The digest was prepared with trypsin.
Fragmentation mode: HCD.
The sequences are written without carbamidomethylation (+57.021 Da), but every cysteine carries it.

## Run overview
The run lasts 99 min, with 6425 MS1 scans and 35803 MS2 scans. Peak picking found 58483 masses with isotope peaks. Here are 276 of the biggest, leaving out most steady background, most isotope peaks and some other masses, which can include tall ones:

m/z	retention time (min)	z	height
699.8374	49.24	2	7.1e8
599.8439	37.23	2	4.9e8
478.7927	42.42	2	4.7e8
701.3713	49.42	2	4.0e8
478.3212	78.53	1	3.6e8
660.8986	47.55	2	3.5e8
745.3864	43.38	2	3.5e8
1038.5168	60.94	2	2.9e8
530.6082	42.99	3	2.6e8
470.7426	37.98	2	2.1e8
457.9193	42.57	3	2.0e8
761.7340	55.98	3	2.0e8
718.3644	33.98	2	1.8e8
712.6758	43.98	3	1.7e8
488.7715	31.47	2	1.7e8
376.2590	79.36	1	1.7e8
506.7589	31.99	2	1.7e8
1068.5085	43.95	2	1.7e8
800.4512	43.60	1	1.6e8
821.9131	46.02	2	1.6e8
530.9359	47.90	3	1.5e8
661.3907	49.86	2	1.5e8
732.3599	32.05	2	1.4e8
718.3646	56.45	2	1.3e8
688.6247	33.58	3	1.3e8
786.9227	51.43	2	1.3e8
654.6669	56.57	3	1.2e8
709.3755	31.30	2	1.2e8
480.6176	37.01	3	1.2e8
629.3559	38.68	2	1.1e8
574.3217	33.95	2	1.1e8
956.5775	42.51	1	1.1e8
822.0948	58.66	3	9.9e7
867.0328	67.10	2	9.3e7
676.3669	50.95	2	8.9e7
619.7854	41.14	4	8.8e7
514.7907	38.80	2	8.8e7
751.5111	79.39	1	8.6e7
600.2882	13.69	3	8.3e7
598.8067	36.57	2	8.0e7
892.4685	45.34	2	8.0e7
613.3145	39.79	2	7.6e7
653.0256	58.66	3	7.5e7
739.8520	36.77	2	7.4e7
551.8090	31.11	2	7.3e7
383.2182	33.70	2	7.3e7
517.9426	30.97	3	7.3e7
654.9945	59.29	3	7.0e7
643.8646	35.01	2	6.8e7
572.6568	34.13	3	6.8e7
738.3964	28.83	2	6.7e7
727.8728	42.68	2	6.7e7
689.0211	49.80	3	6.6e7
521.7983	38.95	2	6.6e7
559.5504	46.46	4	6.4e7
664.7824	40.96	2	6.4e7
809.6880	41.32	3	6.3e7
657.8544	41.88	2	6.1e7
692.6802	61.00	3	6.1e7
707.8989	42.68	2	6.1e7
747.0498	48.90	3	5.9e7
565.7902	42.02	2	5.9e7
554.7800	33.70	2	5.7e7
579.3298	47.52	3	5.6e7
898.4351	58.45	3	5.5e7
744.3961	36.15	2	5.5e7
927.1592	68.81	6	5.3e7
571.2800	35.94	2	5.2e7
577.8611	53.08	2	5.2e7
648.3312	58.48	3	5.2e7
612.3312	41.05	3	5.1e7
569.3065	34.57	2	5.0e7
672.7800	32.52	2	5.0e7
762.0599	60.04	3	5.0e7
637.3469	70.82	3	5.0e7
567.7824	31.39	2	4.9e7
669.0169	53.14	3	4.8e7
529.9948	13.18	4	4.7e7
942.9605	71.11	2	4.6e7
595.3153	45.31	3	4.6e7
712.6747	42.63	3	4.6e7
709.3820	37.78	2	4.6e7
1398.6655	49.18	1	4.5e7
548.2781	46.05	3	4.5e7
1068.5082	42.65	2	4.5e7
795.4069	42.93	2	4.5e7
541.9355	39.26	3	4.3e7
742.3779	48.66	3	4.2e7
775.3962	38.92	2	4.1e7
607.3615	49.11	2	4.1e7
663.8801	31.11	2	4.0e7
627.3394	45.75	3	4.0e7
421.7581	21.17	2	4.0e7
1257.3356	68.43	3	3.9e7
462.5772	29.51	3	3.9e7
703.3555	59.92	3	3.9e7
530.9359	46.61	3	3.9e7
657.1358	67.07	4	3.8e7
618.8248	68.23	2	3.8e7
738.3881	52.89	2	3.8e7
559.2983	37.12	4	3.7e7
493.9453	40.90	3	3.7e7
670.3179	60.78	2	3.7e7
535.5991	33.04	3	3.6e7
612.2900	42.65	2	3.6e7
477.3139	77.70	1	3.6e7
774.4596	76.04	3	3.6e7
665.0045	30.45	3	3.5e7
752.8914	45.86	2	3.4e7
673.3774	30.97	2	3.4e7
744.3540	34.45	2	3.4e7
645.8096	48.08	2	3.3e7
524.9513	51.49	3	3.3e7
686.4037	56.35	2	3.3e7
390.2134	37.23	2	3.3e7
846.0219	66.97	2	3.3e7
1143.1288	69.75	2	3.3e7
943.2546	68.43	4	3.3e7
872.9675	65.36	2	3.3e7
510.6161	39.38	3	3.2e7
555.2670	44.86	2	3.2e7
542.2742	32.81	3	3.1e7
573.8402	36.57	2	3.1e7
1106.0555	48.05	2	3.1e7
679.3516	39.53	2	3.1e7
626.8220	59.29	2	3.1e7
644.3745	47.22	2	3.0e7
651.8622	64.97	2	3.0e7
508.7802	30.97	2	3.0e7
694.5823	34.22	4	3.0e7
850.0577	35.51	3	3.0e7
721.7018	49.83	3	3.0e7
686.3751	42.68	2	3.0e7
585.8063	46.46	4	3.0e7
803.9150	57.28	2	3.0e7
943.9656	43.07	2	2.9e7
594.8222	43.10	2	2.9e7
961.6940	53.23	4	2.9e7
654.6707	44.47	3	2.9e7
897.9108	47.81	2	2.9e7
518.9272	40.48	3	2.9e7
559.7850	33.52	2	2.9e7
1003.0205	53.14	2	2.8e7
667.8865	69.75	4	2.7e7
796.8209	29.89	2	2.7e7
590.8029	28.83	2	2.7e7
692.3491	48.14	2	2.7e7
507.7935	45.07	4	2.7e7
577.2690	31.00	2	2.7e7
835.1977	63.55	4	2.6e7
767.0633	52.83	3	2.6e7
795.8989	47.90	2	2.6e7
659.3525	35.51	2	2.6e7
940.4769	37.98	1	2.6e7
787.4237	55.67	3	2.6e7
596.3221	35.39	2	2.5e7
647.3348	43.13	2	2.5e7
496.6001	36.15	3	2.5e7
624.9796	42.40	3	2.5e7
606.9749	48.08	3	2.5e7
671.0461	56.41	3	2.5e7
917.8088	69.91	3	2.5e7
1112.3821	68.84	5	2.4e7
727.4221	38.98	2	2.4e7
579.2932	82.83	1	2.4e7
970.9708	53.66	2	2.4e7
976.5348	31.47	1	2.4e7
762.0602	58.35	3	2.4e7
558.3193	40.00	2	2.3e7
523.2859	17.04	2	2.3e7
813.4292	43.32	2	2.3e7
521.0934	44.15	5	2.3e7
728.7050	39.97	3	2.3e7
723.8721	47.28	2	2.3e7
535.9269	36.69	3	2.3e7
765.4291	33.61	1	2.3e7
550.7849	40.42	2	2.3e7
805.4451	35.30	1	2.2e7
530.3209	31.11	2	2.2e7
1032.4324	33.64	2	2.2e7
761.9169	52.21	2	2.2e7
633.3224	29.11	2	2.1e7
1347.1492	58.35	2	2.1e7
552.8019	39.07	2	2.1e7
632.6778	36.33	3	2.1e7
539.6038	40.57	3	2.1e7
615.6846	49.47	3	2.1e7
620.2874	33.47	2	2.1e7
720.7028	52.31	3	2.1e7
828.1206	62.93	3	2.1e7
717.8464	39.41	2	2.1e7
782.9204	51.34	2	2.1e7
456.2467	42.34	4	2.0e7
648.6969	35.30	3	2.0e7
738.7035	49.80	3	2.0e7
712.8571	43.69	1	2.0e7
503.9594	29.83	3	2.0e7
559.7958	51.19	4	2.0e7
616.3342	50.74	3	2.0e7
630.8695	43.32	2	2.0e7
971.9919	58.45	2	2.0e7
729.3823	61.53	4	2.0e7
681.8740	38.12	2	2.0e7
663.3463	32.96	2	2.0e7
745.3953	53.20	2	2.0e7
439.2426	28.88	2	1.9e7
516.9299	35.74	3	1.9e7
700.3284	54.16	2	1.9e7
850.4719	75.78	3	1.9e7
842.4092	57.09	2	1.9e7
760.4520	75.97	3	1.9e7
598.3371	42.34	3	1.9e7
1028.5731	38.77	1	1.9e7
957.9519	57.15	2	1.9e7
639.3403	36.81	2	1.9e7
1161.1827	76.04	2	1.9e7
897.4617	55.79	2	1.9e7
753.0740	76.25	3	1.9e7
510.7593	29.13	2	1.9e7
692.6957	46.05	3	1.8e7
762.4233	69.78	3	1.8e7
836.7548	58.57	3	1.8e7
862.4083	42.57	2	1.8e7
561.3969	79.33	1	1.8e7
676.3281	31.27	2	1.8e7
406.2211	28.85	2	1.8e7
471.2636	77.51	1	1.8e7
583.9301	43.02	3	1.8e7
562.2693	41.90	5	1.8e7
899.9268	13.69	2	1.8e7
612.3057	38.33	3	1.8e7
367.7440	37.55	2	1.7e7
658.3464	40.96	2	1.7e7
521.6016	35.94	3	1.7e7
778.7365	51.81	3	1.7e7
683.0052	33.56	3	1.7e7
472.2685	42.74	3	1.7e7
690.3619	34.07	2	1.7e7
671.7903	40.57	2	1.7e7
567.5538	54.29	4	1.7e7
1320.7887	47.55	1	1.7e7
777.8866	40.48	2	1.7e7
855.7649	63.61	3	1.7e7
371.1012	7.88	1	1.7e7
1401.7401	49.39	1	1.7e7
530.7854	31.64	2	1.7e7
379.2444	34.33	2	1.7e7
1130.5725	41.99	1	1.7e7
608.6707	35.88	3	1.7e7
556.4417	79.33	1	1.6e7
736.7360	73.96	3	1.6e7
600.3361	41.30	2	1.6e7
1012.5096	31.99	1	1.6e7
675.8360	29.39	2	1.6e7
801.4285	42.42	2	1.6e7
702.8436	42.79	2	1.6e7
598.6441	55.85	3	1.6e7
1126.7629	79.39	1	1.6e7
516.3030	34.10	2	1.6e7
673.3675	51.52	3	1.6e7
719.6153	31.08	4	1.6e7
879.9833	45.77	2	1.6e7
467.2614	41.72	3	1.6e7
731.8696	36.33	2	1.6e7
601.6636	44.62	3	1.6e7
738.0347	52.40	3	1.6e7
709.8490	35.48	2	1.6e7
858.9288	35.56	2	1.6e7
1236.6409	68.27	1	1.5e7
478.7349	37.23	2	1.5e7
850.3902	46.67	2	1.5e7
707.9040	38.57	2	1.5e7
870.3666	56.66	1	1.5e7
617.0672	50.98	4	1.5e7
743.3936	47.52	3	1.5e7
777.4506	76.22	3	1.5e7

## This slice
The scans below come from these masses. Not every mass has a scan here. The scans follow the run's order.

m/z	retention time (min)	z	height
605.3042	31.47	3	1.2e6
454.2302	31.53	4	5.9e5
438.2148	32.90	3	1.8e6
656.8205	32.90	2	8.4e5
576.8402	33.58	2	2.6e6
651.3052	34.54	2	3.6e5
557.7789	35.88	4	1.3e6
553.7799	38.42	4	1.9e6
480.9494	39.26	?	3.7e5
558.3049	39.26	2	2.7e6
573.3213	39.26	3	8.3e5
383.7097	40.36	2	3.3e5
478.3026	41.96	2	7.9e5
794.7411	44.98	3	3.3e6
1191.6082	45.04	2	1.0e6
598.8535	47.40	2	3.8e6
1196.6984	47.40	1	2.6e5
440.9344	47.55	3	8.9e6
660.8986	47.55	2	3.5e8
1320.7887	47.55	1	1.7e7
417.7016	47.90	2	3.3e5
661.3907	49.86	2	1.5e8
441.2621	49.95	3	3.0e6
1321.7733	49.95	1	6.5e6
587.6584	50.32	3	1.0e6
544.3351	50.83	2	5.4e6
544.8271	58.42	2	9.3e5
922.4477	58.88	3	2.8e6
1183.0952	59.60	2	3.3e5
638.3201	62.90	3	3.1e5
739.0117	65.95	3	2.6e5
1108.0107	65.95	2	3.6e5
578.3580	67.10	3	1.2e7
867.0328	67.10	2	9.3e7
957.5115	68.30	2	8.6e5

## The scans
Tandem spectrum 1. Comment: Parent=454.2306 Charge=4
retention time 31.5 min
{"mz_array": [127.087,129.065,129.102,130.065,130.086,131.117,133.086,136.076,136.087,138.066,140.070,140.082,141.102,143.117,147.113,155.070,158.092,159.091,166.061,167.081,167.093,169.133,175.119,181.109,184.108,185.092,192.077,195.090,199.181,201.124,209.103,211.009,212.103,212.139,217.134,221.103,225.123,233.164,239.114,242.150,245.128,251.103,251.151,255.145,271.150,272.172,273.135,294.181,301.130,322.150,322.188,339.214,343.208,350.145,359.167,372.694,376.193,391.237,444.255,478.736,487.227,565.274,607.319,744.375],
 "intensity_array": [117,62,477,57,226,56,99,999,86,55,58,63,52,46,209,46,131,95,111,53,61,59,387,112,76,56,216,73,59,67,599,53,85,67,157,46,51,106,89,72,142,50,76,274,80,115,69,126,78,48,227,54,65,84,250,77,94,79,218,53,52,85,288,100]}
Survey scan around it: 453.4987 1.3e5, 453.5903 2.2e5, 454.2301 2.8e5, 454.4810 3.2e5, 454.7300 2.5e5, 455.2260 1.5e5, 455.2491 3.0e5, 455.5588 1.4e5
Annotated peaks: y1+ at 175.119; y2+ at 272.172; y3+ at 343.208; y4+ at 444.255; y5+ at 607.319; y6+ at 744.375; y6++ at 372.694; b2+ at 209.103; b3+ at 322.188; b5+ at 565.274; y1-NH3+ at 158.092; y2-NH3+ at 255.145; y8-NH3++ at 478.736; a2+ at 181.109; int(TH-H2O) at 221.103; int(TH) at 239.114; int(LQ) at 242.150; int(HL) at 251.151; int(HY-CO) at 273.135; int(HY) at 301.130; imm. Y at 136.076
Suggested sequence: AHLQDYIQTHYTAPR, probability 0.99

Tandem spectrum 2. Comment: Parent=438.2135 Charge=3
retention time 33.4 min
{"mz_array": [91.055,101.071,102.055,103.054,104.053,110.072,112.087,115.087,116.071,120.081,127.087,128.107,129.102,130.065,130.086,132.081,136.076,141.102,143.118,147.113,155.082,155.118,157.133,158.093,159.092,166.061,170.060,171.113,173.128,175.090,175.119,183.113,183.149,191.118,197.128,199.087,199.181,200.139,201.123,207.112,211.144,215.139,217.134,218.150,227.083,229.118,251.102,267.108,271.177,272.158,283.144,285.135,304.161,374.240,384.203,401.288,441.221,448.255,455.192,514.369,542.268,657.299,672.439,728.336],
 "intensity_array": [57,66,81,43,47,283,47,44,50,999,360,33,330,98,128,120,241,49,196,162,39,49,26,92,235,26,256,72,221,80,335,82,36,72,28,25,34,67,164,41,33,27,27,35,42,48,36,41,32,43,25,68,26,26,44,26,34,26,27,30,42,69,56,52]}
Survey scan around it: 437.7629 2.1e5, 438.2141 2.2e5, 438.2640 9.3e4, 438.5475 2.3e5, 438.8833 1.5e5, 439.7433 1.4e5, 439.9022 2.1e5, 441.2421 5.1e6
Annotated peaks: y1+ at 175.119; y2+ at 304.161; y3+ at 441.221; y5+ at 657.299; y6+ at 728.336; y1-NH3+ at 158.093; imm. E at 102.055; imm. H at 110.072; imm. R-NH3 at 112.087; imm. W at 159.092
Suggested sequence: WGIDLASEHER, probability 0.99

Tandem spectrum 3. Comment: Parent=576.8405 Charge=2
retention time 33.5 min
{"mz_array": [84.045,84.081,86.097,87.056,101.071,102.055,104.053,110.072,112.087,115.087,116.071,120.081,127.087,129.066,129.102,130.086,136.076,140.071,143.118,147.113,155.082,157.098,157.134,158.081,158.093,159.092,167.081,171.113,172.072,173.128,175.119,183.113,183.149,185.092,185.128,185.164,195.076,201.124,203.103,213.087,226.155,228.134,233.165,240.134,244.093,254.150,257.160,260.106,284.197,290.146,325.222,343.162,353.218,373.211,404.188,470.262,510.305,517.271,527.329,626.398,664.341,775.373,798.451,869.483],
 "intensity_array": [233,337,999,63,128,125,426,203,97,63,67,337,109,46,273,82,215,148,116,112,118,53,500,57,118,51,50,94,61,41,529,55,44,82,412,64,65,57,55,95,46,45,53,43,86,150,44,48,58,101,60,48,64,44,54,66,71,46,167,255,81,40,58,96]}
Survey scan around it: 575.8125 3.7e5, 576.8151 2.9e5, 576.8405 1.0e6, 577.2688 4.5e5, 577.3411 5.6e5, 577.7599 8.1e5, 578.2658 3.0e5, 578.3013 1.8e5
Annotated peaks: y1+ at 175.119; y5+ at 527.329; y6+ at 626.398; y8+ at 798.451; y9+ at 869.483; b2+ at 185.128; b3+ at 284.197; y1-NH3+ at 158.093; y2-NH3+ at 257.160; y5-NH3+ at 510.305; a2+ at 157.134; int(VAG) at 228.134; int(AGD) at 244.093; int(VPG) at 254.150; int(VAGD) at 343.162; int(VPGV) at 353.218; imm. L/I at 86.097; imm. R-NH3 at 112.087
Suggested sequence: ALVAGDVPGVVR, probability 0.99

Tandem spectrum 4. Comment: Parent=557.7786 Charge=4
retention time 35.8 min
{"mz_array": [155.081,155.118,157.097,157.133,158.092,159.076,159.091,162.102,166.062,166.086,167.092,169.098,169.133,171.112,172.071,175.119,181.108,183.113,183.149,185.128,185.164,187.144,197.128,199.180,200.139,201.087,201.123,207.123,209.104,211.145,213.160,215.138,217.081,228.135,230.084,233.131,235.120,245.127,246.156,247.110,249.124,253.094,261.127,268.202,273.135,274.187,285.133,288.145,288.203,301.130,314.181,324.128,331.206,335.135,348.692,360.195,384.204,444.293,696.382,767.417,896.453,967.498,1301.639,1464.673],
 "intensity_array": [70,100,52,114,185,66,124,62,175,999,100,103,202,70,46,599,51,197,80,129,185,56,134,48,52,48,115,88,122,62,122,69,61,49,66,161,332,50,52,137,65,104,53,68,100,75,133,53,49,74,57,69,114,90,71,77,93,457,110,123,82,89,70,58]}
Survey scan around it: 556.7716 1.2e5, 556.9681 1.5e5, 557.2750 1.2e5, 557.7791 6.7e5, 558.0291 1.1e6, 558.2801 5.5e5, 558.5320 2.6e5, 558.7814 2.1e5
Annotated peaks: y1+ at 175.119; y2+ at 274.187; y3+ at 331.206; y4+ at 444.293; y6+ at 696.382; y6++ at 348.692; y7+ at 767.417; y8+ at 896.453; y9+ at 967.498; y12+ at 1301.639; y13+ at 1464.673; b2+ at 247.110; b3+ at 360.195; y1-NH3+ at 158.092; y3-NH3+ at 314.181; b2-CH4SO+ at 183.113; int(AHD) at 324.128; int(YGN) at 335.135
Suggested sequence: VM[+15.9949]IVAPHYGNYAEAHDIGVR, probability 0.99

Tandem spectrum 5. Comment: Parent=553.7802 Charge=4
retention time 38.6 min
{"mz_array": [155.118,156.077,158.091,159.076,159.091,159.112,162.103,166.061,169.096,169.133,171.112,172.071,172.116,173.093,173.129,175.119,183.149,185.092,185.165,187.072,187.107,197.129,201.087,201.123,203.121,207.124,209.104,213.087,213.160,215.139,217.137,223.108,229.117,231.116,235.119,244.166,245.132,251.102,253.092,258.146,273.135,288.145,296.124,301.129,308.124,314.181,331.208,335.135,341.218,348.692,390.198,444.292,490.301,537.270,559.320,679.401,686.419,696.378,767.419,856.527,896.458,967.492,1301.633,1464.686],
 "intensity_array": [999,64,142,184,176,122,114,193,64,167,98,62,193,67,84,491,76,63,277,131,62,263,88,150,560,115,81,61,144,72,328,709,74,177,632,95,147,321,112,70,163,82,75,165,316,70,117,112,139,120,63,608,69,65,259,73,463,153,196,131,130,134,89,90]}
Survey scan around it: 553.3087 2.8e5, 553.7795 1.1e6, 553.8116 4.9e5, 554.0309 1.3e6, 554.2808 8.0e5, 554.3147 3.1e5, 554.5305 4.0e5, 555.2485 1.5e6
Compared with scan 4, this peptide measures about 15.99 Da lighter. The peaks in common include that scan's y4+, y6+, y6++, y7+, y8+, y9+, y12+ and y13+. Shifted by that mass: scan 4's b2+ to 231.116.
Annotated peaks: y1+ at 175.119; y3+ at 331.208; y4+ at 444.292; y5+ at 559.320; y6+ at 696.378; y6++ at 348.692; y7+ at 767.419; y8+ at 896.458; y9+ at 967.492; y12+ at 1301.633; y13+ at 1464.686; b2+ at 231.116; y1-NH3+ at 158.091; y3-NH3+ at 314.181; a2+ at 203.121; int(YGN) at 335.135
Suggested sequence: VMIVAPHYGNYAEAHDIGVR, probability 0.99

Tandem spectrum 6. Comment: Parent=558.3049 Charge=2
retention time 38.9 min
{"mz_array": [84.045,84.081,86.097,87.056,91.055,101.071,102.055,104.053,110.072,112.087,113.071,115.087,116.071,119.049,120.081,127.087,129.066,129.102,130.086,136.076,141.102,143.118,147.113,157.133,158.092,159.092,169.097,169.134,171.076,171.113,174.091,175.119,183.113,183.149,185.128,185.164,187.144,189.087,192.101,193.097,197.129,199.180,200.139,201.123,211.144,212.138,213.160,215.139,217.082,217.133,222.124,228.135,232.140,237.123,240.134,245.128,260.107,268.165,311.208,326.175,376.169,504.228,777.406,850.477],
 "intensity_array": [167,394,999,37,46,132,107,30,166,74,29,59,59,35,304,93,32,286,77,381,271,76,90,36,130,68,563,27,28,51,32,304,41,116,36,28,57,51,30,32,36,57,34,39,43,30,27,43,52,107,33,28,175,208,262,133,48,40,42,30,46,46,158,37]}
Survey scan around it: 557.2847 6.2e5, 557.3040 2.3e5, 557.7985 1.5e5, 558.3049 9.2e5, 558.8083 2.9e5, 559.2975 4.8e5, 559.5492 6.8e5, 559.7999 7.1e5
Annotated peaks: y1+ at 175.119; y6+ at 777.406; b2+ at 169.097; b3+ at 240.134; y1-NH3+ at 158.092; b3-H2O+ at 222.124; a2+ at 141.102; a3+ at 212.138; int(PAV) at 268.165; int(PFM) at 376.169; int(PFMQ) at 504.228; imm. Q-NH3 at 84.045; imm. Q at 101.071; imm. M at 104.053; imm. R-NH3 at 112.087; imm. F at 120.081
Suggested sequence: APAVPFMQVR, probability 0.90

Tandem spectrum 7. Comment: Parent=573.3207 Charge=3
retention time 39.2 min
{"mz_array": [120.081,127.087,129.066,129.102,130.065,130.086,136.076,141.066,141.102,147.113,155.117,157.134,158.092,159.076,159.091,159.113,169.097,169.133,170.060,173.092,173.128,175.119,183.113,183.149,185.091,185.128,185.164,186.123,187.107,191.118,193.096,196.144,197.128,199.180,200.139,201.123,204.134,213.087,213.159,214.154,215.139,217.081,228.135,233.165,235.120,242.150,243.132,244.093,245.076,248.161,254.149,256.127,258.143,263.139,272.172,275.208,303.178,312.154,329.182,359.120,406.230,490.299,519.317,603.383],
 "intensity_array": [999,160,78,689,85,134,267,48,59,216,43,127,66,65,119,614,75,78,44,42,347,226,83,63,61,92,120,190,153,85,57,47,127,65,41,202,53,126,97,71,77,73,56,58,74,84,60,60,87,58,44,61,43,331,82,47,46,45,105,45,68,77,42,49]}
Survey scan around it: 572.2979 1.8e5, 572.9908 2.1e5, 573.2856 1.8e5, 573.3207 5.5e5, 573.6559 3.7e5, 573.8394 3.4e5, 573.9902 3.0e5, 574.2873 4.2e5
Annotated peaks: y1+ at 147.113; y2+ at 275.208; y5+ at 490.299; y6+ at 603.383; y1-H2O+ at 129.102; y1-NH3+ at 130.086; a2+ at 191.118; imm. F at 120.081
Suggested sequence: FADENVQIVVLGTGKK, probability 0.90

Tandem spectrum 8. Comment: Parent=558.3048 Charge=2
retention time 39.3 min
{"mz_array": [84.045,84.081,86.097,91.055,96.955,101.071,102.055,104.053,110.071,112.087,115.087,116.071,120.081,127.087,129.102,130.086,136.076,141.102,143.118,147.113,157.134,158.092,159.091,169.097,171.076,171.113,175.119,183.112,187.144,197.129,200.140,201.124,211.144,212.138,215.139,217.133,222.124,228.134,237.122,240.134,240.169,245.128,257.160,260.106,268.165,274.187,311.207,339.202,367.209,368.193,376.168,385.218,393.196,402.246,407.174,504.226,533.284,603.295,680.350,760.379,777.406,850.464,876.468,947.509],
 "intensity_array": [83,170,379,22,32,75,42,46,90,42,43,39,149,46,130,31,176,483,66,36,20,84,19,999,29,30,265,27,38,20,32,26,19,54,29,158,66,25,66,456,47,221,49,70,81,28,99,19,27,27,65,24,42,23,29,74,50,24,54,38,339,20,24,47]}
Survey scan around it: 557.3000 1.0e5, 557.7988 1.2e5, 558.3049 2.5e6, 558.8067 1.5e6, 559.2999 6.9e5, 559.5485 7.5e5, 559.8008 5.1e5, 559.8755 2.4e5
Same precursor as scan 6 and at about the same time. The peaks in common include scan 6's b2+, b3+, y1+ and y6+.
Annotated peaks: y1+ at 175.119; y2+ at 274.187; y3+ at 402.246; y4+ at 533.284; y5+ at 680.350; y6+ at 777.406; y7+ at 876.468; y8+ at 947.509; b2+ at 169.097; b3+ at 240.134; b4+ at 339.202; y1-NH3+ at 158.092; y2-NH3+ at 257.160; y3-NH3+ at 385.218; y6-NH3+ at 760.379; b3-H2O+ at 222.124; a2+ at 141.102; a3+ at 212.138; a4+ at 311.207; int(AV-CO) at 143.118; int(AV) at 171.113; int(VP) at 197.129; int(QV-CO) at 200.140; int(PF-CO) at 217.133; int(QV) at 228.134; int(PF) at 245.128; int(MQ) at 260.106; int(PAV) at 268.165; int(PFM) at 376.168; int(FMQ) at 407.174; int(PFMQ) at 504.226; int(PFMQV) at 603.295; imm. Q-NH3 at 84.045; imm. Q at 101.071; imm. M at 104.053; imm. R-NH3 at 112.087; imm. F at 120.081
Suggested sequence: APAVPFMQVR, probability 0.99

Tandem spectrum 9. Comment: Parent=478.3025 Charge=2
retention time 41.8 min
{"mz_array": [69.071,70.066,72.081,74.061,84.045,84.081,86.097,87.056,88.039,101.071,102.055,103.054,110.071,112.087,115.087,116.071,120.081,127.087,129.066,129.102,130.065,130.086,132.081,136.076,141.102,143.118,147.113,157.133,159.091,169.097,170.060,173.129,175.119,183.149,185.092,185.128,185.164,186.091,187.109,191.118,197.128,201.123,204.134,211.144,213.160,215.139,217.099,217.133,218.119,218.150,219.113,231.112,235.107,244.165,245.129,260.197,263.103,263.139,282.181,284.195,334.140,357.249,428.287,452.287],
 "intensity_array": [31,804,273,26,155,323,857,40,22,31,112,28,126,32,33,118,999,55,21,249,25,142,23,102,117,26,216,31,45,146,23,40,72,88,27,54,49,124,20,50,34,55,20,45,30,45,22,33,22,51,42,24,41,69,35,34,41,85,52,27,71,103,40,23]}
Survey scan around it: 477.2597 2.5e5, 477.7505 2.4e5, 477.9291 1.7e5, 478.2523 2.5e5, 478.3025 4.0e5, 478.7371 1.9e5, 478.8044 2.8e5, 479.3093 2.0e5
Annotated peaks: y1+ at 147.113; y2+ at 260.197; y3+ at 357.249; y4+ at 428.287; b2+ at 245.129; y1-H2O+ at 129.102; y1-NH3+ at 130.086; a2+ at 217.133; int(PA-CO) at 141.102; int(AL-CO) at 157.133; int(PA) at 169.097; int(PI-CO) at 183.149; int(AL) at 185.128; int(LV-CO) at 185.164; int(PI) at 211.144; int(LV) at 213.160; int(PAL) at 282.181; int(ALV) at 284.195; int(PALVA) at 452.287; imm. P at 70.066; imm. V at 72.081; imm. K-NH3 at 84.081; imm. L/I at 86.097; imm. F at 120.081
Suggested sequence: FPALVAPIK, probability 0.98

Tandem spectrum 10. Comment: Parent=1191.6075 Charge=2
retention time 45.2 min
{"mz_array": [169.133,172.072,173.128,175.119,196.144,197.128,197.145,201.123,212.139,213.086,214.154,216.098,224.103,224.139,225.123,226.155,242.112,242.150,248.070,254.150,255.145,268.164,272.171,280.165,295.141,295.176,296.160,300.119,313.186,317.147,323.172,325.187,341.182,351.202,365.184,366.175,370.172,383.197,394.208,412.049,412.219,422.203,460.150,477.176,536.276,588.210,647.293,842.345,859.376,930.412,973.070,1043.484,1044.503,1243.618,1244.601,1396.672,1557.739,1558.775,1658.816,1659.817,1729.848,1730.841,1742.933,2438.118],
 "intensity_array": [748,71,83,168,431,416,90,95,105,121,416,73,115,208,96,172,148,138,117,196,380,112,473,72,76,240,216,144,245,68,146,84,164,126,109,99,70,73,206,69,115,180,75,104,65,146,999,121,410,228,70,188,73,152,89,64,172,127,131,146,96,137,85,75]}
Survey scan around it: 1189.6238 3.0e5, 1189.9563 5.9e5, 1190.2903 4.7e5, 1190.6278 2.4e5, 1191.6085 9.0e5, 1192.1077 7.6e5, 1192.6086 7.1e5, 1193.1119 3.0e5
Annotated peaks: y1+ at 175.119; y2+ at 272.171; y5+ at 647.293; y7+ at 859.376; y8+ at 930.412; y9+ at 1043.484; y11+ at 1243.618; y16+ at 1658.816; y17+ at 1729.848; b2+ at 242.150; b3+ at 313.186; y2-NH3+ at 255.145; y7-NH3+ at 842.345; b2-H2O+ at 224.139; b2-NH3+ at 225.123; b3-H2O+ at 295.176; b3-NH3+ at 296.160; b4-NH3+ at 383.197; b6-H2O+ at 536.276; a2+ at 214.154; int(PV-CO) at 169.133; int(SI-CO) at 173.128; int(PV) at 197.128; int(SI) at 201.123; int(PD) at 213.086; int(ASG) at 216.098; int(SGP-H2O) at 224.103; int(SGP) at 242.112; int(SC) at 248.070; int(GPV) at 254.150; int(PVA) at 268.164; int(PDS) at 300.119; int(GPVA) at 325.187; int(SGPV) at 341.182; int(PDSC) at 460.150; int(PDSCQ) at 588.210; y16+ isotope at 1659.817; y17+ isotope at 1730.841
Suggested sequence: QIASGPVATGGSITVLAPDSCQPR, probability 0.99

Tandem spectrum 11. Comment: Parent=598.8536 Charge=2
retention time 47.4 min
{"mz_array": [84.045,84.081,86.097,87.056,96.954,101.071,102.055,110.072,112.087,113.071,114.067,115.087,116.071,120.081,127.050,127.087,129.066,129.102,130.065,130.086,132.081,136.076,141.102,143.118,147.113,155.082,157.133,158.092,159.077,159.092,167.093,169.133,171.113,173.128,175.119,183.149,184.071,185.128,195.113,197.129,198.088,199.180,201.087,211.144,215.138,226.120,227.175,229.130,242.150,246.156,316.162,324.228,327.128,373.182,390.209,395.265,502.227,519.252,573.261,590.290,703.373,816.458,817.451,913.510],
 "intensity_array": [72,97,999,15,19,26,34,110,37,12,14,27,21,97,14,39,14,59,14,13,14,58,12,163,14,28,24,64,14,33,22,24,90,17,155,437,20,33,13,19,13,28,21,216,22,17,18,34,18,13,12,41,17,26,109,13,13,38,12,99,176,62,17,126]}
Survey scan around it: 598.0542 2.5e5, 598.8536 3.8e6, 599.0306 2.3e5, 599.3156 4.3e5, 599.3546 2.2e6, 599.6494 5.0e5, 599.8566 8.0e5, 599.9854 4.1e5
Annotated peaks: y1+ at 175.119; y2+ at 246.156; y4+ at 390.209; y5+ at 519.252; y6+ at 590.290; y7+ at 703.373; y8+ at 816.458; y9+ at 913.510; b2+ at 171.113; y1-NH3+ at 158.092; y2-NH3+ at 229.130; y3-NH3+ at 316.162; y4-NH3+ at 373.182; y5-NH3+ at 502.227; y6-NH3+ at 573.261; a2+ at 143.118; int(LA-CO) at 157.133; int(SA) at 159.077; int(IP-CO) at 183.149; int(LA) at 185.128; int(LI-CO) at 199.180; int(AE) at 201.087; int(IP) at 211.144; int(LI) at 227.175; int(LIP) at 324.228; int(PILA) at 395.265; imm. E-H2O at 84.045; imm. L/I at 86.097; imm. E at 102.055; imm. R-NH3 at 112.087
Suggested sequence: GLIPILAEGSAR, probability 0.99

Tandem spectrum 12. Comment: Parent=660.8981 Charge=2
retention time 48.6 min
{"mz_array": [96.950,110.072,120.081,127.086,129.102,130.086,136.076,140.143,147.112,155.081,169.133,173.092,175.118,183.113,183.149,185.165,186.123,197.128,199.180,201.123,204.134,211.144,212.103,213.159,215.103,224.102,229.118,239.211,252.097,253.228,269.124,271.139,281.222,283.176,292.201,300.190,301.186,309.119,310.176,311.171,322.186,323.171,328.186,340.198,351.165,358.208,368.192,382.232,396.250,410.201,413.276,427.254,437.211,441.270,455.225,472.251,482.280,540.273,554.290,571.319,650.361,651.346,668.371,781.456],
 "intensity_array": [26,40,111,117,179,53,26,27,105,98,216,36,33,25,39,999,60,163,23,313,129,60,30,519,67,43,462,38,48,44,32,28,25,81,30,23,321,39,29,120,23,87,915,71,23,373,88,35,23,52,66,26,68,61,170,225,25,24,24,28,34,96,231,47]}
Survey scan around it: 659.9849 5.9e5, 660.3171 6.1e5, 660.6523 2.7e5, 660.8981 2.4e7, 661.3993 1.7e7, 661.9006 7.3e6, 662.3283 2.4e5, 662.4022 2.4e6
Annotated peaks: y1+ at 147.112; y2+ at 204.134; y3+ at 301.186; y4+ at 358.208; y5+ at 472.251; y6+ at 571.319; y7+ at 668.371; y8+ at 781.456; b2+ at 213.159; b3+ at 328.186; b4+ at 441.270; y1-H2O+ at 129.102; y1-NH3+ at 130.086; y2-H2O+ at 186.123; y3-H2O+ at 283.176; y4-H2O+ at 340.198; y5-NH3+ at 455.225; y6-NH3+ at 554.290; y7-NH3+ at 651.346; b3-H2O+ at 310.176; a2+ at 185.165; a3+ at 300.190; a4+ at 413.276; int(GP-CO) at 127.086; int(GP) at 155.081; int(PV-CO) at 169.133; int(IP-CO) at 183.149; int(PV) at 197.128; int(DL-CO) at 201.123; int(IP) at 211.144; int(GPG) at 212.103; int(VD) at 215.103; int(DL) at 229.118; int(NGP) at 269.124; int(VNG) at 271.139; int(PVN) at 311.171; int(PVNG) at 368.192; int(VDLV) at 427.254
Suggested sequence: LVDLVIPVNGPGK, probability 0.99

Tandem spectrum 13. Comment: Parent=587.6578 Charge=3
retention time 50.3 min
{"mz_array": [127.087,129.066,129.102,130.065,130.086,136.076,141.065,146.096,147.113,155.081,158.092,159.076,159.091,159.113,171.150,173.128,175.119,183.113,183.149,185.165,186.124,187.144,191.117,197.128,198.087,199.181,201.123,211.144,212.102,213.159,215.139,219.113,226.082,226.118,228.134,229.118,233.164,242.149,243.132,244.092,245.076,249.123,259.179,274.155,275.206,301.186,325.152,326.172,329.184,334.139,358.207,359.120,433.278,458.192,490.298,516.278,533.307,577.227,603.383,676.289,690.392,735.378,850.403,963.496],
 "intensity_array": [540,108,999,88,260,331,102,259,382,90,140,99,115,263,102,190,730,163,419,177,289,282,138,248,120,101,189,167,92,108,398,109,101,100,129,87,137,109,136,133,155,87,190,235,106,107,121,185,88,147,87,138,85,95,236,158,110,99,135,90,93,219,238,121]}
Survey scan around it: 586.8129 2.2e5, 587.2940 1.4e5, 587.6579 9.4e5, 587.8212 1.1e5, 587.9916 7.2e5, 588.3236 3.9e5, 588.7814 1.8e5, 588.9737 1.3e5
Annotated peaks: none
Suggested sequence: not identified

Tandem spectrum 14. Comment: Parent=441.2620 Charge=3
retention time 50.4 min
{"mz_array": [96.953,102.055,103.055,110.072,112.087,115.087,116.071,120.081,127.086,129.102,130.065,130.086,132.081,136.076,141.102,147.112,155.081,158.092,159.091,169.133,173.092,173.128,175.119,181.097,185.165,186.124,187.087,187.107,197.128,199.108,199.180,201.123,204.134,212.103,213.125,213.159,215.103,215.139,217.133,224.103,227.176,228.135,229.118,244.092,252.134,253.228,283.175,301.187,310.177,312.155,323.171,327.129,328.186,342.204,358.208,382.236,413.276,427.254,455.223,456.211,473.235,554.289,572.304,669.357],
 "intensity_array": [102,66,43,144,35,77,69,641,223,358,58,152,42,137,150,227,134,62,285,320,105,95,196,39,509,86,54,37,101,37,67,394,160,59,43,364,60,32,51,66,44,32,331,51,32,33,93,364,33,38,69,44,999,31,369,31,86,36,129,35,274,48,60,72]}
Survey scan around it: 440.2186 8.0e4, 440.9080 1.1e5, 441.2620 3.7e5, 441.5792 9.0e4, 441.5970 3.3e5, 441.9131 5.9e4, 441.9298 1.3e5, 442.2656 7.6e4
Compared with scan 12, the neutral mass is about 0.98 Da heavier. Shared peaks include scan 12's b2+, b3+, y1+, y2+, y3+ and y4+. Moved by the same mass: that scan's y5+ to 473.235, y6+ to 572.304, y7+ to 669.357.
Annotated peaks: y1+ at 147.112; y2+ at 204.134; y3+ at 301.187; y4+ at 358.208; y5+ at 473.235; y6+ at 572.304; y7+ at 669.357; b2+ at 213.159; b3+ at 328.186; y1-H2O+ at 129.102; y1-NH3+ at 130.086; y2-H2O+ at 186.124; y2-NH3+ at 187.107; y3-H2O+ at 283.175; y5-NH3+ at 456.211; b3-H2O+ at 310.177; a2+ at 185.165; int(GPG) at 212.103; int(PVN[+0.9840]) at 312.155; int(N[+0.9840]GPG) at 327.129; int(VDLV) at 427.254
Suggested sequence: LVDLVIPVN[+0.9840]GPGK, probability 0.99

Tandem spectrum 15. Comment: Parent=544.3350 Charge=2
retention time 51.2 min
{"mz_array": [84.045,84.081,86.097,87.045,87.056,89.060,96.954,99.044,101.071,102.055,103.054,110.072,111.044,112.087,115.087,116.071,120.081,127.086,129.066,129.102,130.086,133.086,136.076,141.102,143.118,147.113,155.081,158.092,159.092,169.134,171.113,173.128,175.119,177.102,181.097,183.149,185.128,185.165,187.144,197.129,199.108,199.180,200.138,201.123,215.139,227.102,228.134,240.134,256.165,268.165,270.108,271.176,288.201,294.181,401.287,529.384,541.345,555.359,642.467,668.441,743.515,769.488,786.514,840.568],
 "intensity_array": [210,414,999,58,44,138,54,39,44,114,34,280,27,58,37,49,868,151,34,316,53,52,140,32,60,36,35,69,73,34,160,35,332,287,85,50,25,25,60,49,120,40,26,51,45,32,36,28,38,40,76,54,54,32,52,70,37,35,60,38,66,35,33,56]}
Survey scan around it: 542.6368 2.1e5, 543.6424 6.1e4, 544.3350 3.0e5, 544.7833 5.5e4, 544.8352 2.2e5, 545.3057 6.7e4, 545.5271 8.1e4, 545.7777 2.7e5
Annotated peaks: none
Suggested sequence: no confident match

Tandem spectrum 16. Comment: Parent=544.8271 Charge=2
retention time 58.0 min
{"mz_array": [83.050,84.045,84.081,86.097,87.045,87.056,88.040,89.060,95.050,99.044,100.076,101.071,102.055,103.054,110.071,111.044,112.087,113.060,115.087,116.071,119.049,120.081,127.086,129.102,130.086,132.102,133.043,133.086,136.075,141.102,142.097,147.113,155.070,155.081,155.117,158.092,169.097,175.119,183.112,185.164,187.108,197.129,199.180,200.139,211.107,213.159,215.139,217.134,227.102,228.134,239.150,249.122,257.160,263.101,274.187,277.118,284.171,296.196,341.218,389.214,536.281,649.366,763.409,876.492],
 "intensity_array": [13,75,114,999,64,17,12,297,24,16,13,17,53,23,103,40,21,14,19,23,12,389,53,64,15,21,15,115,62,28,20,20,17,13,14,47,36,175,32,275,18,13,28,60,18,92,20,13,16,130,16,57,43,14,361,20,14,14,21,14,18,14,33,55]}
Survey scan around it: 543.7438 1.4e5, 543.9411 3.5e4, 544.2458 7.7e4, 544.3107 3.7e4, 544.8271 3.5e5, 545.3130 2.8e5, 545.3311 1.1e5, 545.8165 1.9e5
Annotated peaks: y1+ at 175.119; y2+ at 274.187; y3+ at 389.214; y4+ at 536.281; y5+ at 649.366; y6+ at 763.409; y7+ at 876.492; b2+ at 213.159; y1-NH3+ at 158.092; y2-NH3+ at 257.160; a2+ at 185.164; int(IN-CO) at 200.139; int(IN) at 228.134; int(FD) at 263.101; int(IIN) at 341.218; imm. L/I at 86.097; imm. N at 87.056; imm. D at 88.040; imm. R-NH3 at 112.087; imm. F at 120.081
Suggested sequence: VIINIFDVR, probability 0.99

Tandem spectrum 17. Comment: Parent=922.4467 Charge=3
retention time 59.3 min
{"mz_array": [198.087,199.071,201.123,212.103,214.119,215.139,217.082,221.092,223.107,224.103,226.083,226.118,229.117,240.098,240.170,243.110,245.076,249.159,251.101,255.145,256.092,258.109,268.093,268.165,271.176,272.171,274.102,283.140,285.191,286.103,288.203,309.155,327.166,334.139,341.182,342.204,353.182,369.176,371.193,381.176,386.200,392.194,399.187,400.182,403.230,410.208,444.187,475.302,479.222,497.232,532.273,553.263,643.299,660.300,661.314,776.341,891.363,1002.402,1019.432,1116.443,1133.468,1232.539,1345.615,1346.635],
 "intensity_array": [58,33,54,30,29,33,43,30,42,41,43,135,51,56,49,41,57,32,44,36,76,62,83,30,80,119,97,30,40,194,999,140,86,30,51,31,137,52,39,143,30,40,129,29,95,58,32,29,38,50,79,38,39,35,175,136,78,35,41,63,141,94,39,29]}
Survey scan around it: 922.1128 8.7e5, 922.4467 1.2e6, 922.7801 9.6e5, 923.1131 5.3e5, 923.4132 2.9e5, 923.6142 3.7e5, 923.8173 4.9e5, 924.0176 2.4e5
Annotated peaks: none
Suggested sequence: none found

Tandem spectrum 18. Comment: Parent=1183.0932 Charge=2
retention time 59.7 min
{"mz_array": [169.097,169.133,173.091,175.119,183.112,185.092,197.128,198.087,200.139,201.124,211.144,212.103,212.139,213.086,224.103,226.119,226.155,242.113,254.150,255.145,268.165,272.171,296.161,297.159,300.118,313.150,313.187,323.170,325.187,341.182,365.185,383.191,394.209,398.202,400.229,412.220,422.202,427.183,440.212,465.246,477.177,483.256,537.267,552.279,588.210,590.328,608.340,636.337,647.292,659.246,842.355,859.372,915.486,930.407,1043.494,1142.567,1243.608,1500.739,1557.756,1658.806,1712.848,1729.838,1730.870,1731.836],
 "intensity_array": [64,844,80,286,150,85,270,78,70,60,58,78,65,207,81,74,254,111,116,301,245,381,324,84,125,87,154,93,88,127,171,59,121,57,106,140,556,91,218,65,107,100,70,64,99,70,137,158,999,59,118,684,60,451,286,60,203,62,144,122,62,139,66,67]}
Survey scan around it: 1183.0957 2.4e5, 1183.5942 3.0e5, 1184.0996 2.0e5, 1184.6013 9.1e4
Against scan 10, this peptide measures about 17.03 Da lighter. Shared peaks include scan 10's y2+, y5+, y7+, y8+, y9+, y11+, y16+ and y17+. Shifted by that mass: that scan's b3+ to 296.161.
Annotated peaks: y1+ at 175.119; y2+ at 272.171; y3+ at 400.229; y5+ at 647.292; y7+ at 859.372; y8+ at 930.407; y9+ at 1043.494; y10+ at 1142.567; y11+ at 1243.608; y14+ at 1500.739; y15+ at 1557.756; y16+ at 1658.806; y17+ at 1729.838; b3+ at 296.161; b4+ at 383.191; b5+ at 440.212; b6+ at 537.267; b7+ at 636.337; y2-NH3+ at 255.145; y7-NH3+ at 842.355; b4-H2O+ at 365.185; b5-H2O+ at 422.202; a2+ at 197.128; a3+ at 268.165; a5+ at 412.220; a7+ at 608.340; int(AP) at 169.097; int(AT) at 173.091; int(SI-H2O) at 183.112; int(PD-CO) at 185.092; int(SI) at 201.124; int(PD) at 213.086; int(SGP-H2O) at 224.103; int(QP) at 226.119; int(SGP) at 242.113; int(GPV) at 254.150; int(PDS) at 300.118; int(ASGP) at 313.150; int(GPVA) at 325.187; int(SGPV) at 341.182; int(PVATGG) at 483.256; int(PDSCQ) at 588.210
Suggested sequence: [-17.0265]-QIASGPVATGGSITVLAPDSCQPR, probability 0.99

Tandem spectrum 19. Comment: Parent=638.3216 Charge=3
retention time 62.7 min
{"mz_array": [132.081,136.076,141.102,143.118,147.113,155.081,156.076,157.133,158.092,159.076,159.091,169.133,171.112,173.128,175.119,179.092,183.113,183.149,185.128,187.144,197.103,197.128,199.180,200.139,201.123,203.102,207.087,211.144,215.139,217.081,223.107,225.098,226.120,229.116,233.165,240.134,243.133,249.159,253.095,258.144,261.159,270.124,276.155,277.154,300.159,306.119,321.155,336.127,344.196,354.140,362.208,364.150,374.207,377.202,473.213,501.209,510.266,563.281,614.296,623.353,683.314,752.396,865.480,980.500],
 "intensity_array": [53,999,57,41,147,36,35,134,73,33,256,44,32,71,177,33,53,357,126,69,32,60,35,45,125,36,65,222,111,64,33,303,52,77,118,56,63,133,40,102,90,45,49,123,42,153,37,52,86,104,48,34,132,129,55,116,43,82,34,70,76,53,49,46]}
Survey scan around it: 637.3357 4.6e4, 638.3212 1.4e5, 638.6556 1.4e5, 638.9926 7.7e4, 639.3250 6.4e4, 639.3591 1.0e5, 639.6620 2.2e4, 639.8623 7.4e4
Annotated peaks: y1+ at 147.113; y2+ at 276.155; y3+ at 377.202; y4+ at 563.281; b2+ at 225.098; b3+ at 354.140; b4+ at 501.209; b5+ at 614.296; y2-H2O+ at 258.144; b2-H2O+ at 207.087; b3-H2O+ at 336.127; b6-H2O+ at 683.314; a2+ at 197.103; a4+ at 473.213; int(IS-CO) at 173.128; int(IS-H2O) at 183.113; int(PI-CO) at 183.149; int(IS) at 201.123; int(PI) at 211.144; int(SE) at 217.081; int(FI-CO) at 233.165; int(IY-CO) at 249.159; int(FI) at 261.159; int(IY) at 277.154; int(SEF) at 364.150; int(YPI) at 374.207; imm. Y at 136.076; imm. W at 159.091
Suggested sequence: HSEFISYPIYLWTEK, probability 0.99

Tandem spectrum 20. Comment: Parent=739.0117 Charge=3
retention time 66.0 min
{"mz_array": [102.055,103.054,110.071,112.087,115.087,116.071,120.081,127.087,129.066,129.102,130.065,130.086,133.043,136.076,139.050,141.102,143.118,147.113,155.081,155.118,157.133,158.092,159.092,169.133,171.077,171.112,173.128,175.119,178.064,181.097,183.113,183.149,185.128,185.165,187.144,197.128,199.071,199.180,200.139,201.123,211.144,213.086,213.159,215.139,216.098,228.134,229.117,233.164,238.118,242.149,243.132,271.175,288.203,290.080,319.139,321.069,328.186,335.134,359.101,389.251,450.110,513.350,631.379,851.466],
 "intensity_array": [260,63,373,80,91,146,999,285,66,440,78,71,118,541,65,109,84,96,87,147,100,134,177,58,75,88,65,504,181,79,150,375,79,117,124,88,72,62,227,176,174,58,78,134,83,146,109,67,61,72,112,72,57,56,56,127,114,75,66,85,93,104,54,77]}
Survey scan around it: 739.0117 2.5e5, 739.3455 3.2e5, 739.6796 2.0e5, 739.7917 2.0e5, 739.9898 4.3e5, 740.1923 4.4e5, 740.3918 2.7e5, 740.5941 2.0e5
Annotated peaks: y1+ at 175.119; y2+ at 288.203; y3+ at 389.251; y5+ at 631.379; y7+ at 851.466; b2+ at 321.069; b3+ at 450.110; y1-NH3+ at 158.092; y2-NH3+ at 271.175; a1+ at 133.043; int(FNG) at 319.139; int(NGY) at 335.134; imm. E at 102.055; imm. R-NH3 at 112.087; imm. F at 120.081; imm. Y at 136.076
Suggested sequence: CCESNLEPLFNGYIETLR, probability 0.90

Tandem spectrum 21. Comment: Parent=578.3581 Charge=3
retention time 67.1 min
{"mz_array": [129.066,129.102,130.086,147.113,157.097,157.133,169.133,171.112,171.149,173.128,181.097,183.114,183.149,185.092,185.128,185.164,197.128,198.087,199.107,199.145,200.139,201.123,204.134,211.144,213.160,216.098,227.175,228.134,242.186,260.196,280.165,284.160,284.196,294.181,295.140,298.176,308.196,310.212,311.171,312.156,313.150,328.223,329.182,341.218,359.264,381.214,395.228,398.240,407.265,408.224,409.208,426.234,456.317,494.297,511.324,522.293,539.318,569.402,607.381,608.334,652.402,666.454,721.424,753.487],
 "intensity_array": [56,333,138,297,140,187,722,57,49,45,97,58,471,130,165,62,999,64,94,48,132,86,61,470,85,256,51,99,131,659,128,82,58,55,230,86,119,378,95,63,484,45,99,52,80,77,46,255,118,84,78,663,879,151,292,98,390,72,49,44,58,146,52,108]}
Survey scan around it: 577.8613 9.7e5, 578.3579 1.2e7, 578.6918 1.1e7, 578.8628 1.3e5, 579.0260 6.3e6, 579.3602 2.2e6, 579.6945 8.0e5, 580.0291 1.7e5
Annotated peaks: y1+ at 147.113; y2+ at 260.196; y3+ at 359.264; y4+ at 456.317; y5+ at 569.402; y6+ at 666.454; y7+ at 753.487; b2+ at 211.144; b4+ at 426.234; b5+ at 539.318; b6+ at 652.402; y1-H2O+ at 129.102; y1-NH3+ at 130.086; y2-H2O+ at 242.186; b3-H2O+ at 294.181; b4-H2O+ at 408.224; b4-NH3+ at 409.208; b5-NH3+ at 522.293; b7-H2O+ at 721.424; a2+ at 183.149; a3+ at 284.196; a4+ at 398.240; a5+ at 511.324; int(SP-CO) at 157.097; int(PV-CO) at 169.133; int(PT-CO) at 171.112; int(LS-CO) at 173.128; int(PT-H2O) at 181.097; int(LS-H2O) at 183.114; int(SP) at 185.092; int(VL-CO) at 185.164; int(PV) at 197.128; int(TN-H2O) at 198.087; int(PT) at 199.107; int(NI-CO) at 200.139; int(LS) at 201.123; int(VL) at 213.160; int(TN) at 216.098; int(IL) at 227.175; int(NI) at 228.134; int(ISP-H2O) at 280.165; int(PTN-H2O) at 295.140; int(ISP) at 298.176; int(PLP) at 308.196; int(LPV) at 310.212; int(TNI-H2O) at 311.171; int(PTN) at 313.150; int(TNI) at 329.182; int(NIL) at 341.218; int(SPLP) at 395.228; int(PLPV) at 407.265
Suggested sequence: LPTNILSQISPLPVLK, probability 0.99

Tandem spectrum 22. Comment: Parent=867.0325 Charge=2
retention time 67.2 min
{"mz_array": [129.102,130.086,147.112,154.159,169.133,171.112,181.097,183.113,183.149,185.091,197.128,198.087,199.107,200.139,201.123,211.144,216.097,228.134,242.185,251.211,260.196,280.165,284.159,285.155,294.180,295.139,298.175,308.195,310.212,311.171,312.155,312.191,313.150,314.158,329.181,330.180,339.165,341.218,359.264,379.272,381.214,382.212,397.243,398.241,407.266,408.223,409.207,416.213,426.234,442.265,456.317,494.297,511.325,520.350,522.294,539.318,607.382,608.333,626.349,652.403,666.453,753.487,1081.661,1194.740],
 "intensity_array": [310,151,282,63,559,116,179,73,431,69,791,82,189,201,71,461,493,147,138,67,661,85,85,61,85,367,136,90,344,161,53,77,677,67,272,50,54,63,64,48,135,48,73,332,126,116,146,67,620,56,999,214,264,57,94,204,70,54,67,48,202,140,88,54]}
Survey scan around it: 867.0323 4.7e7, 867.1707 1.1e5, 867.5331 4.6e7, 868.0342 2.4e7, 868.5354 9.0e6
The same neutral mass as scan 21, at another charge and at about the same time. Recurring here: that scan's b5+, b6+, y1+, y2+, y3+, y4+, y6+ and y7+.
Annotated peaks: y1+ at 147.112; y2+ at 260.196; y3+ at 359.264; y4+ at 456.317; y6+ at 666.453; y7+ at 753.487; y10+ at 1081.661; y11+ at 1194.740; b2+ at 211.144; b3+ at 312.191; b4+ at 426.234; b5+ at 539.318; b6+ at 652.403; y1-H2O+ at 129.102; y1-NH3+ at 130.086; y2-H2O+ at 242.185; b3-H2O+ at 294.180; b4-H2O+ at 408.223; b4-NH3+ at 409.207; b5-NH3+ at 522.294; a2+ at 183.149; a4+ at 398.241; a5+ at 511.325; int(ISP-H2O) at 280.165; int(PTN-H2O) at 295.139; int(ISP) at 298.175; int(PLP) at 308.195; int(LPV) at 310.212; int(TNI-H2O) at 311.171; int(PTN) at 313.150; int(TNI) at 329.181; int(NIL) at 341.218; int(PLPV) at 407.266; int(SQIS) at 416.213; int(TNIL) at 442.265; int(PLPVL) at 520.350; int(PTNILS) at 626.349
Suggested sequence: LPTNILSQISPLPVLK, probability 0.99

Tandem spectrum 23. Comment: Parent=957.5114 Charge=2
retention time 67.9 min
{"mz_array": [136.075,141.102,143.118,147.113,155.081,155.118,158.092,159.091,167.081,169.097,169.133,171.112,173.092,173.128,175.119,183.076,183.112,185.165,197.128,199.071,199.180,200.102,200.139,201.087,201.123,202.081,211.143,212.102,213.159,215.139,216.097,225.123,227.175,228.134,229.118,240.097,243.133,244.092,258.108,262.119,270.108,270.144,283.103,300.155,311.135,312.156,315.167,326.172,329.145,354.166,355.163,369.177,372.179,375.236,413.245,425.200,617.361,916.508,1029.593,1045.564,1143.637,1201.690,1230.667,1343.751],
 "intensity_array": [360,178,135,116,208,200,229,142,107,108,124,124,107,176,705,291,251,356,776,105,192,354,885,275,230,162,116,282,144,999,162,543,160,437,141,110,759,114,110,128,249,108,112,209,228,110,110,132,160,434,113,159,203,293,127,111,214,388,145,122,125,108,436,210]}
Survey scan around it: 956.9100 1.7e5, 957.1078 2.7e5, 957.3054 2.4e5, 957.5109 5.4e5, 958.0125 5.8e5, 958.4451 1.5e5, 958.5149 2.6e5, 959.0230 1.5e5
Annotated peaks: y1+ at 175.119; y3+ at 375.236; y5+ at 617.361; y8+ at 916.508; y9+ at 1029.593; y10+ at 1143.637; y11+ at 1230.667; y12+ at 1343.751; b2+ at 243.133; b3+ at 372.179; y1-NH3+ at 158.092; b2-H2O+ at 225.123; b3-H2O+ at 354.166; b4-H2O+ at 425.200; a2+ at 215.139; int(GLE) at 300.155; int(EAQ-H2O) at 311.135; int(ISN) at 315.167; int(EAQ) at 329.145
Suggested sequence: ELEAQISNLGLELESLR, probability 0.99

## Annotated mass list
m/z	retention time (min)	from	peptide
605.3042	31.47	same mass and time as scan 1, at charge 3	AHLQDYIQTHYTAPR
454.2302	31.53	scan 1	AHLQDYIQTHYTAPR
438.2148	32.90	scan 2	WGIDLASEHER
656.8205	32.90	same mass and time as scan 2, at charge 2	WGIDLASEHER
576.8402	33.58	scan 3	ALVAGDVPGVVR
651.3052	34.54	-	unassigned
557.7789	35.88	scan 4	VM[+15.9949]IVAPHYGNYAEAHDIGVR
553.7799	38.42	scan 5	VMIVAPHYGNYAEAHDIGVR
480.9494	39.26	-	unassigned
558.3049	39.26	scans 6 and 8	APAVPFMQVR
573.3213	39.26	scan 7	FADENVQIVVLGTGKK
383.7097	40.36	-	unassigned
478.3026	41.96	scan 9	FPALVAPIK
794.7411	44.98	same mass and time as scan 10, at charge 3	QIASGPVATGGSITVLAPDSCQPR
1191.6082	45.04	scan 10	QIASGPVATGGSITVLAPDSCQPR
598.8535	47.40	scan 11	GLIPILAEGSAR
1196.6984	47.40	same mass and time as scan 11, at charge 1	GLIPILAEGSAR
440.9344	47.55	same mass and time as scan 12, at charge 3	LVDLVIPVNGPGK
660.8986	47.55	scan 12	LVDLVIPVNGPGK
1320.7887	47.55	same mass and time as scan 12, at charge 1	LVDLVIPVNGPGK
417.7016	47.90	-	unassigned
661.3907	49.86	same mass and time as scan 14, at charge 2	LVDLVIPVN[+0.9840]GPGK
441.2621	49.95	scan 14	LVDLVIPVN[+0.9840]GPGK
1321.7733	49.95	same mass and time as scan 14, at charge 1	LVDLVIPVN[+0.9840]GPGK
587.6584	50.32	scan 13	unassigned
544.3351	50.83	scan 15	unassigned
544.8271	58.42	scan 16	VIINIFDVR
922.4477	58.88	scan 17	unassigned
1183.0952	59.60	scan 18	[-17.0265]-QIASGPVATGGSITVLAPDSCQPR
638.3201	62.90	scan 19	HSEFISYPIYLWTEK
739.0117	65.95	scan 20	CCESNLEPLFNGYIETLR
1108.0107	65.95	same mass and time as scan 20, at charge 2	CCESNLEPLFNGYIETLR
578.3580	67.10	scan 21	LPTNILSQISPLPVLK
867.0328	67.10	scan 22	LPTNILSQISPLPVLK
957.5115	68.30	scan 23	ELEAQISNLGLELESLR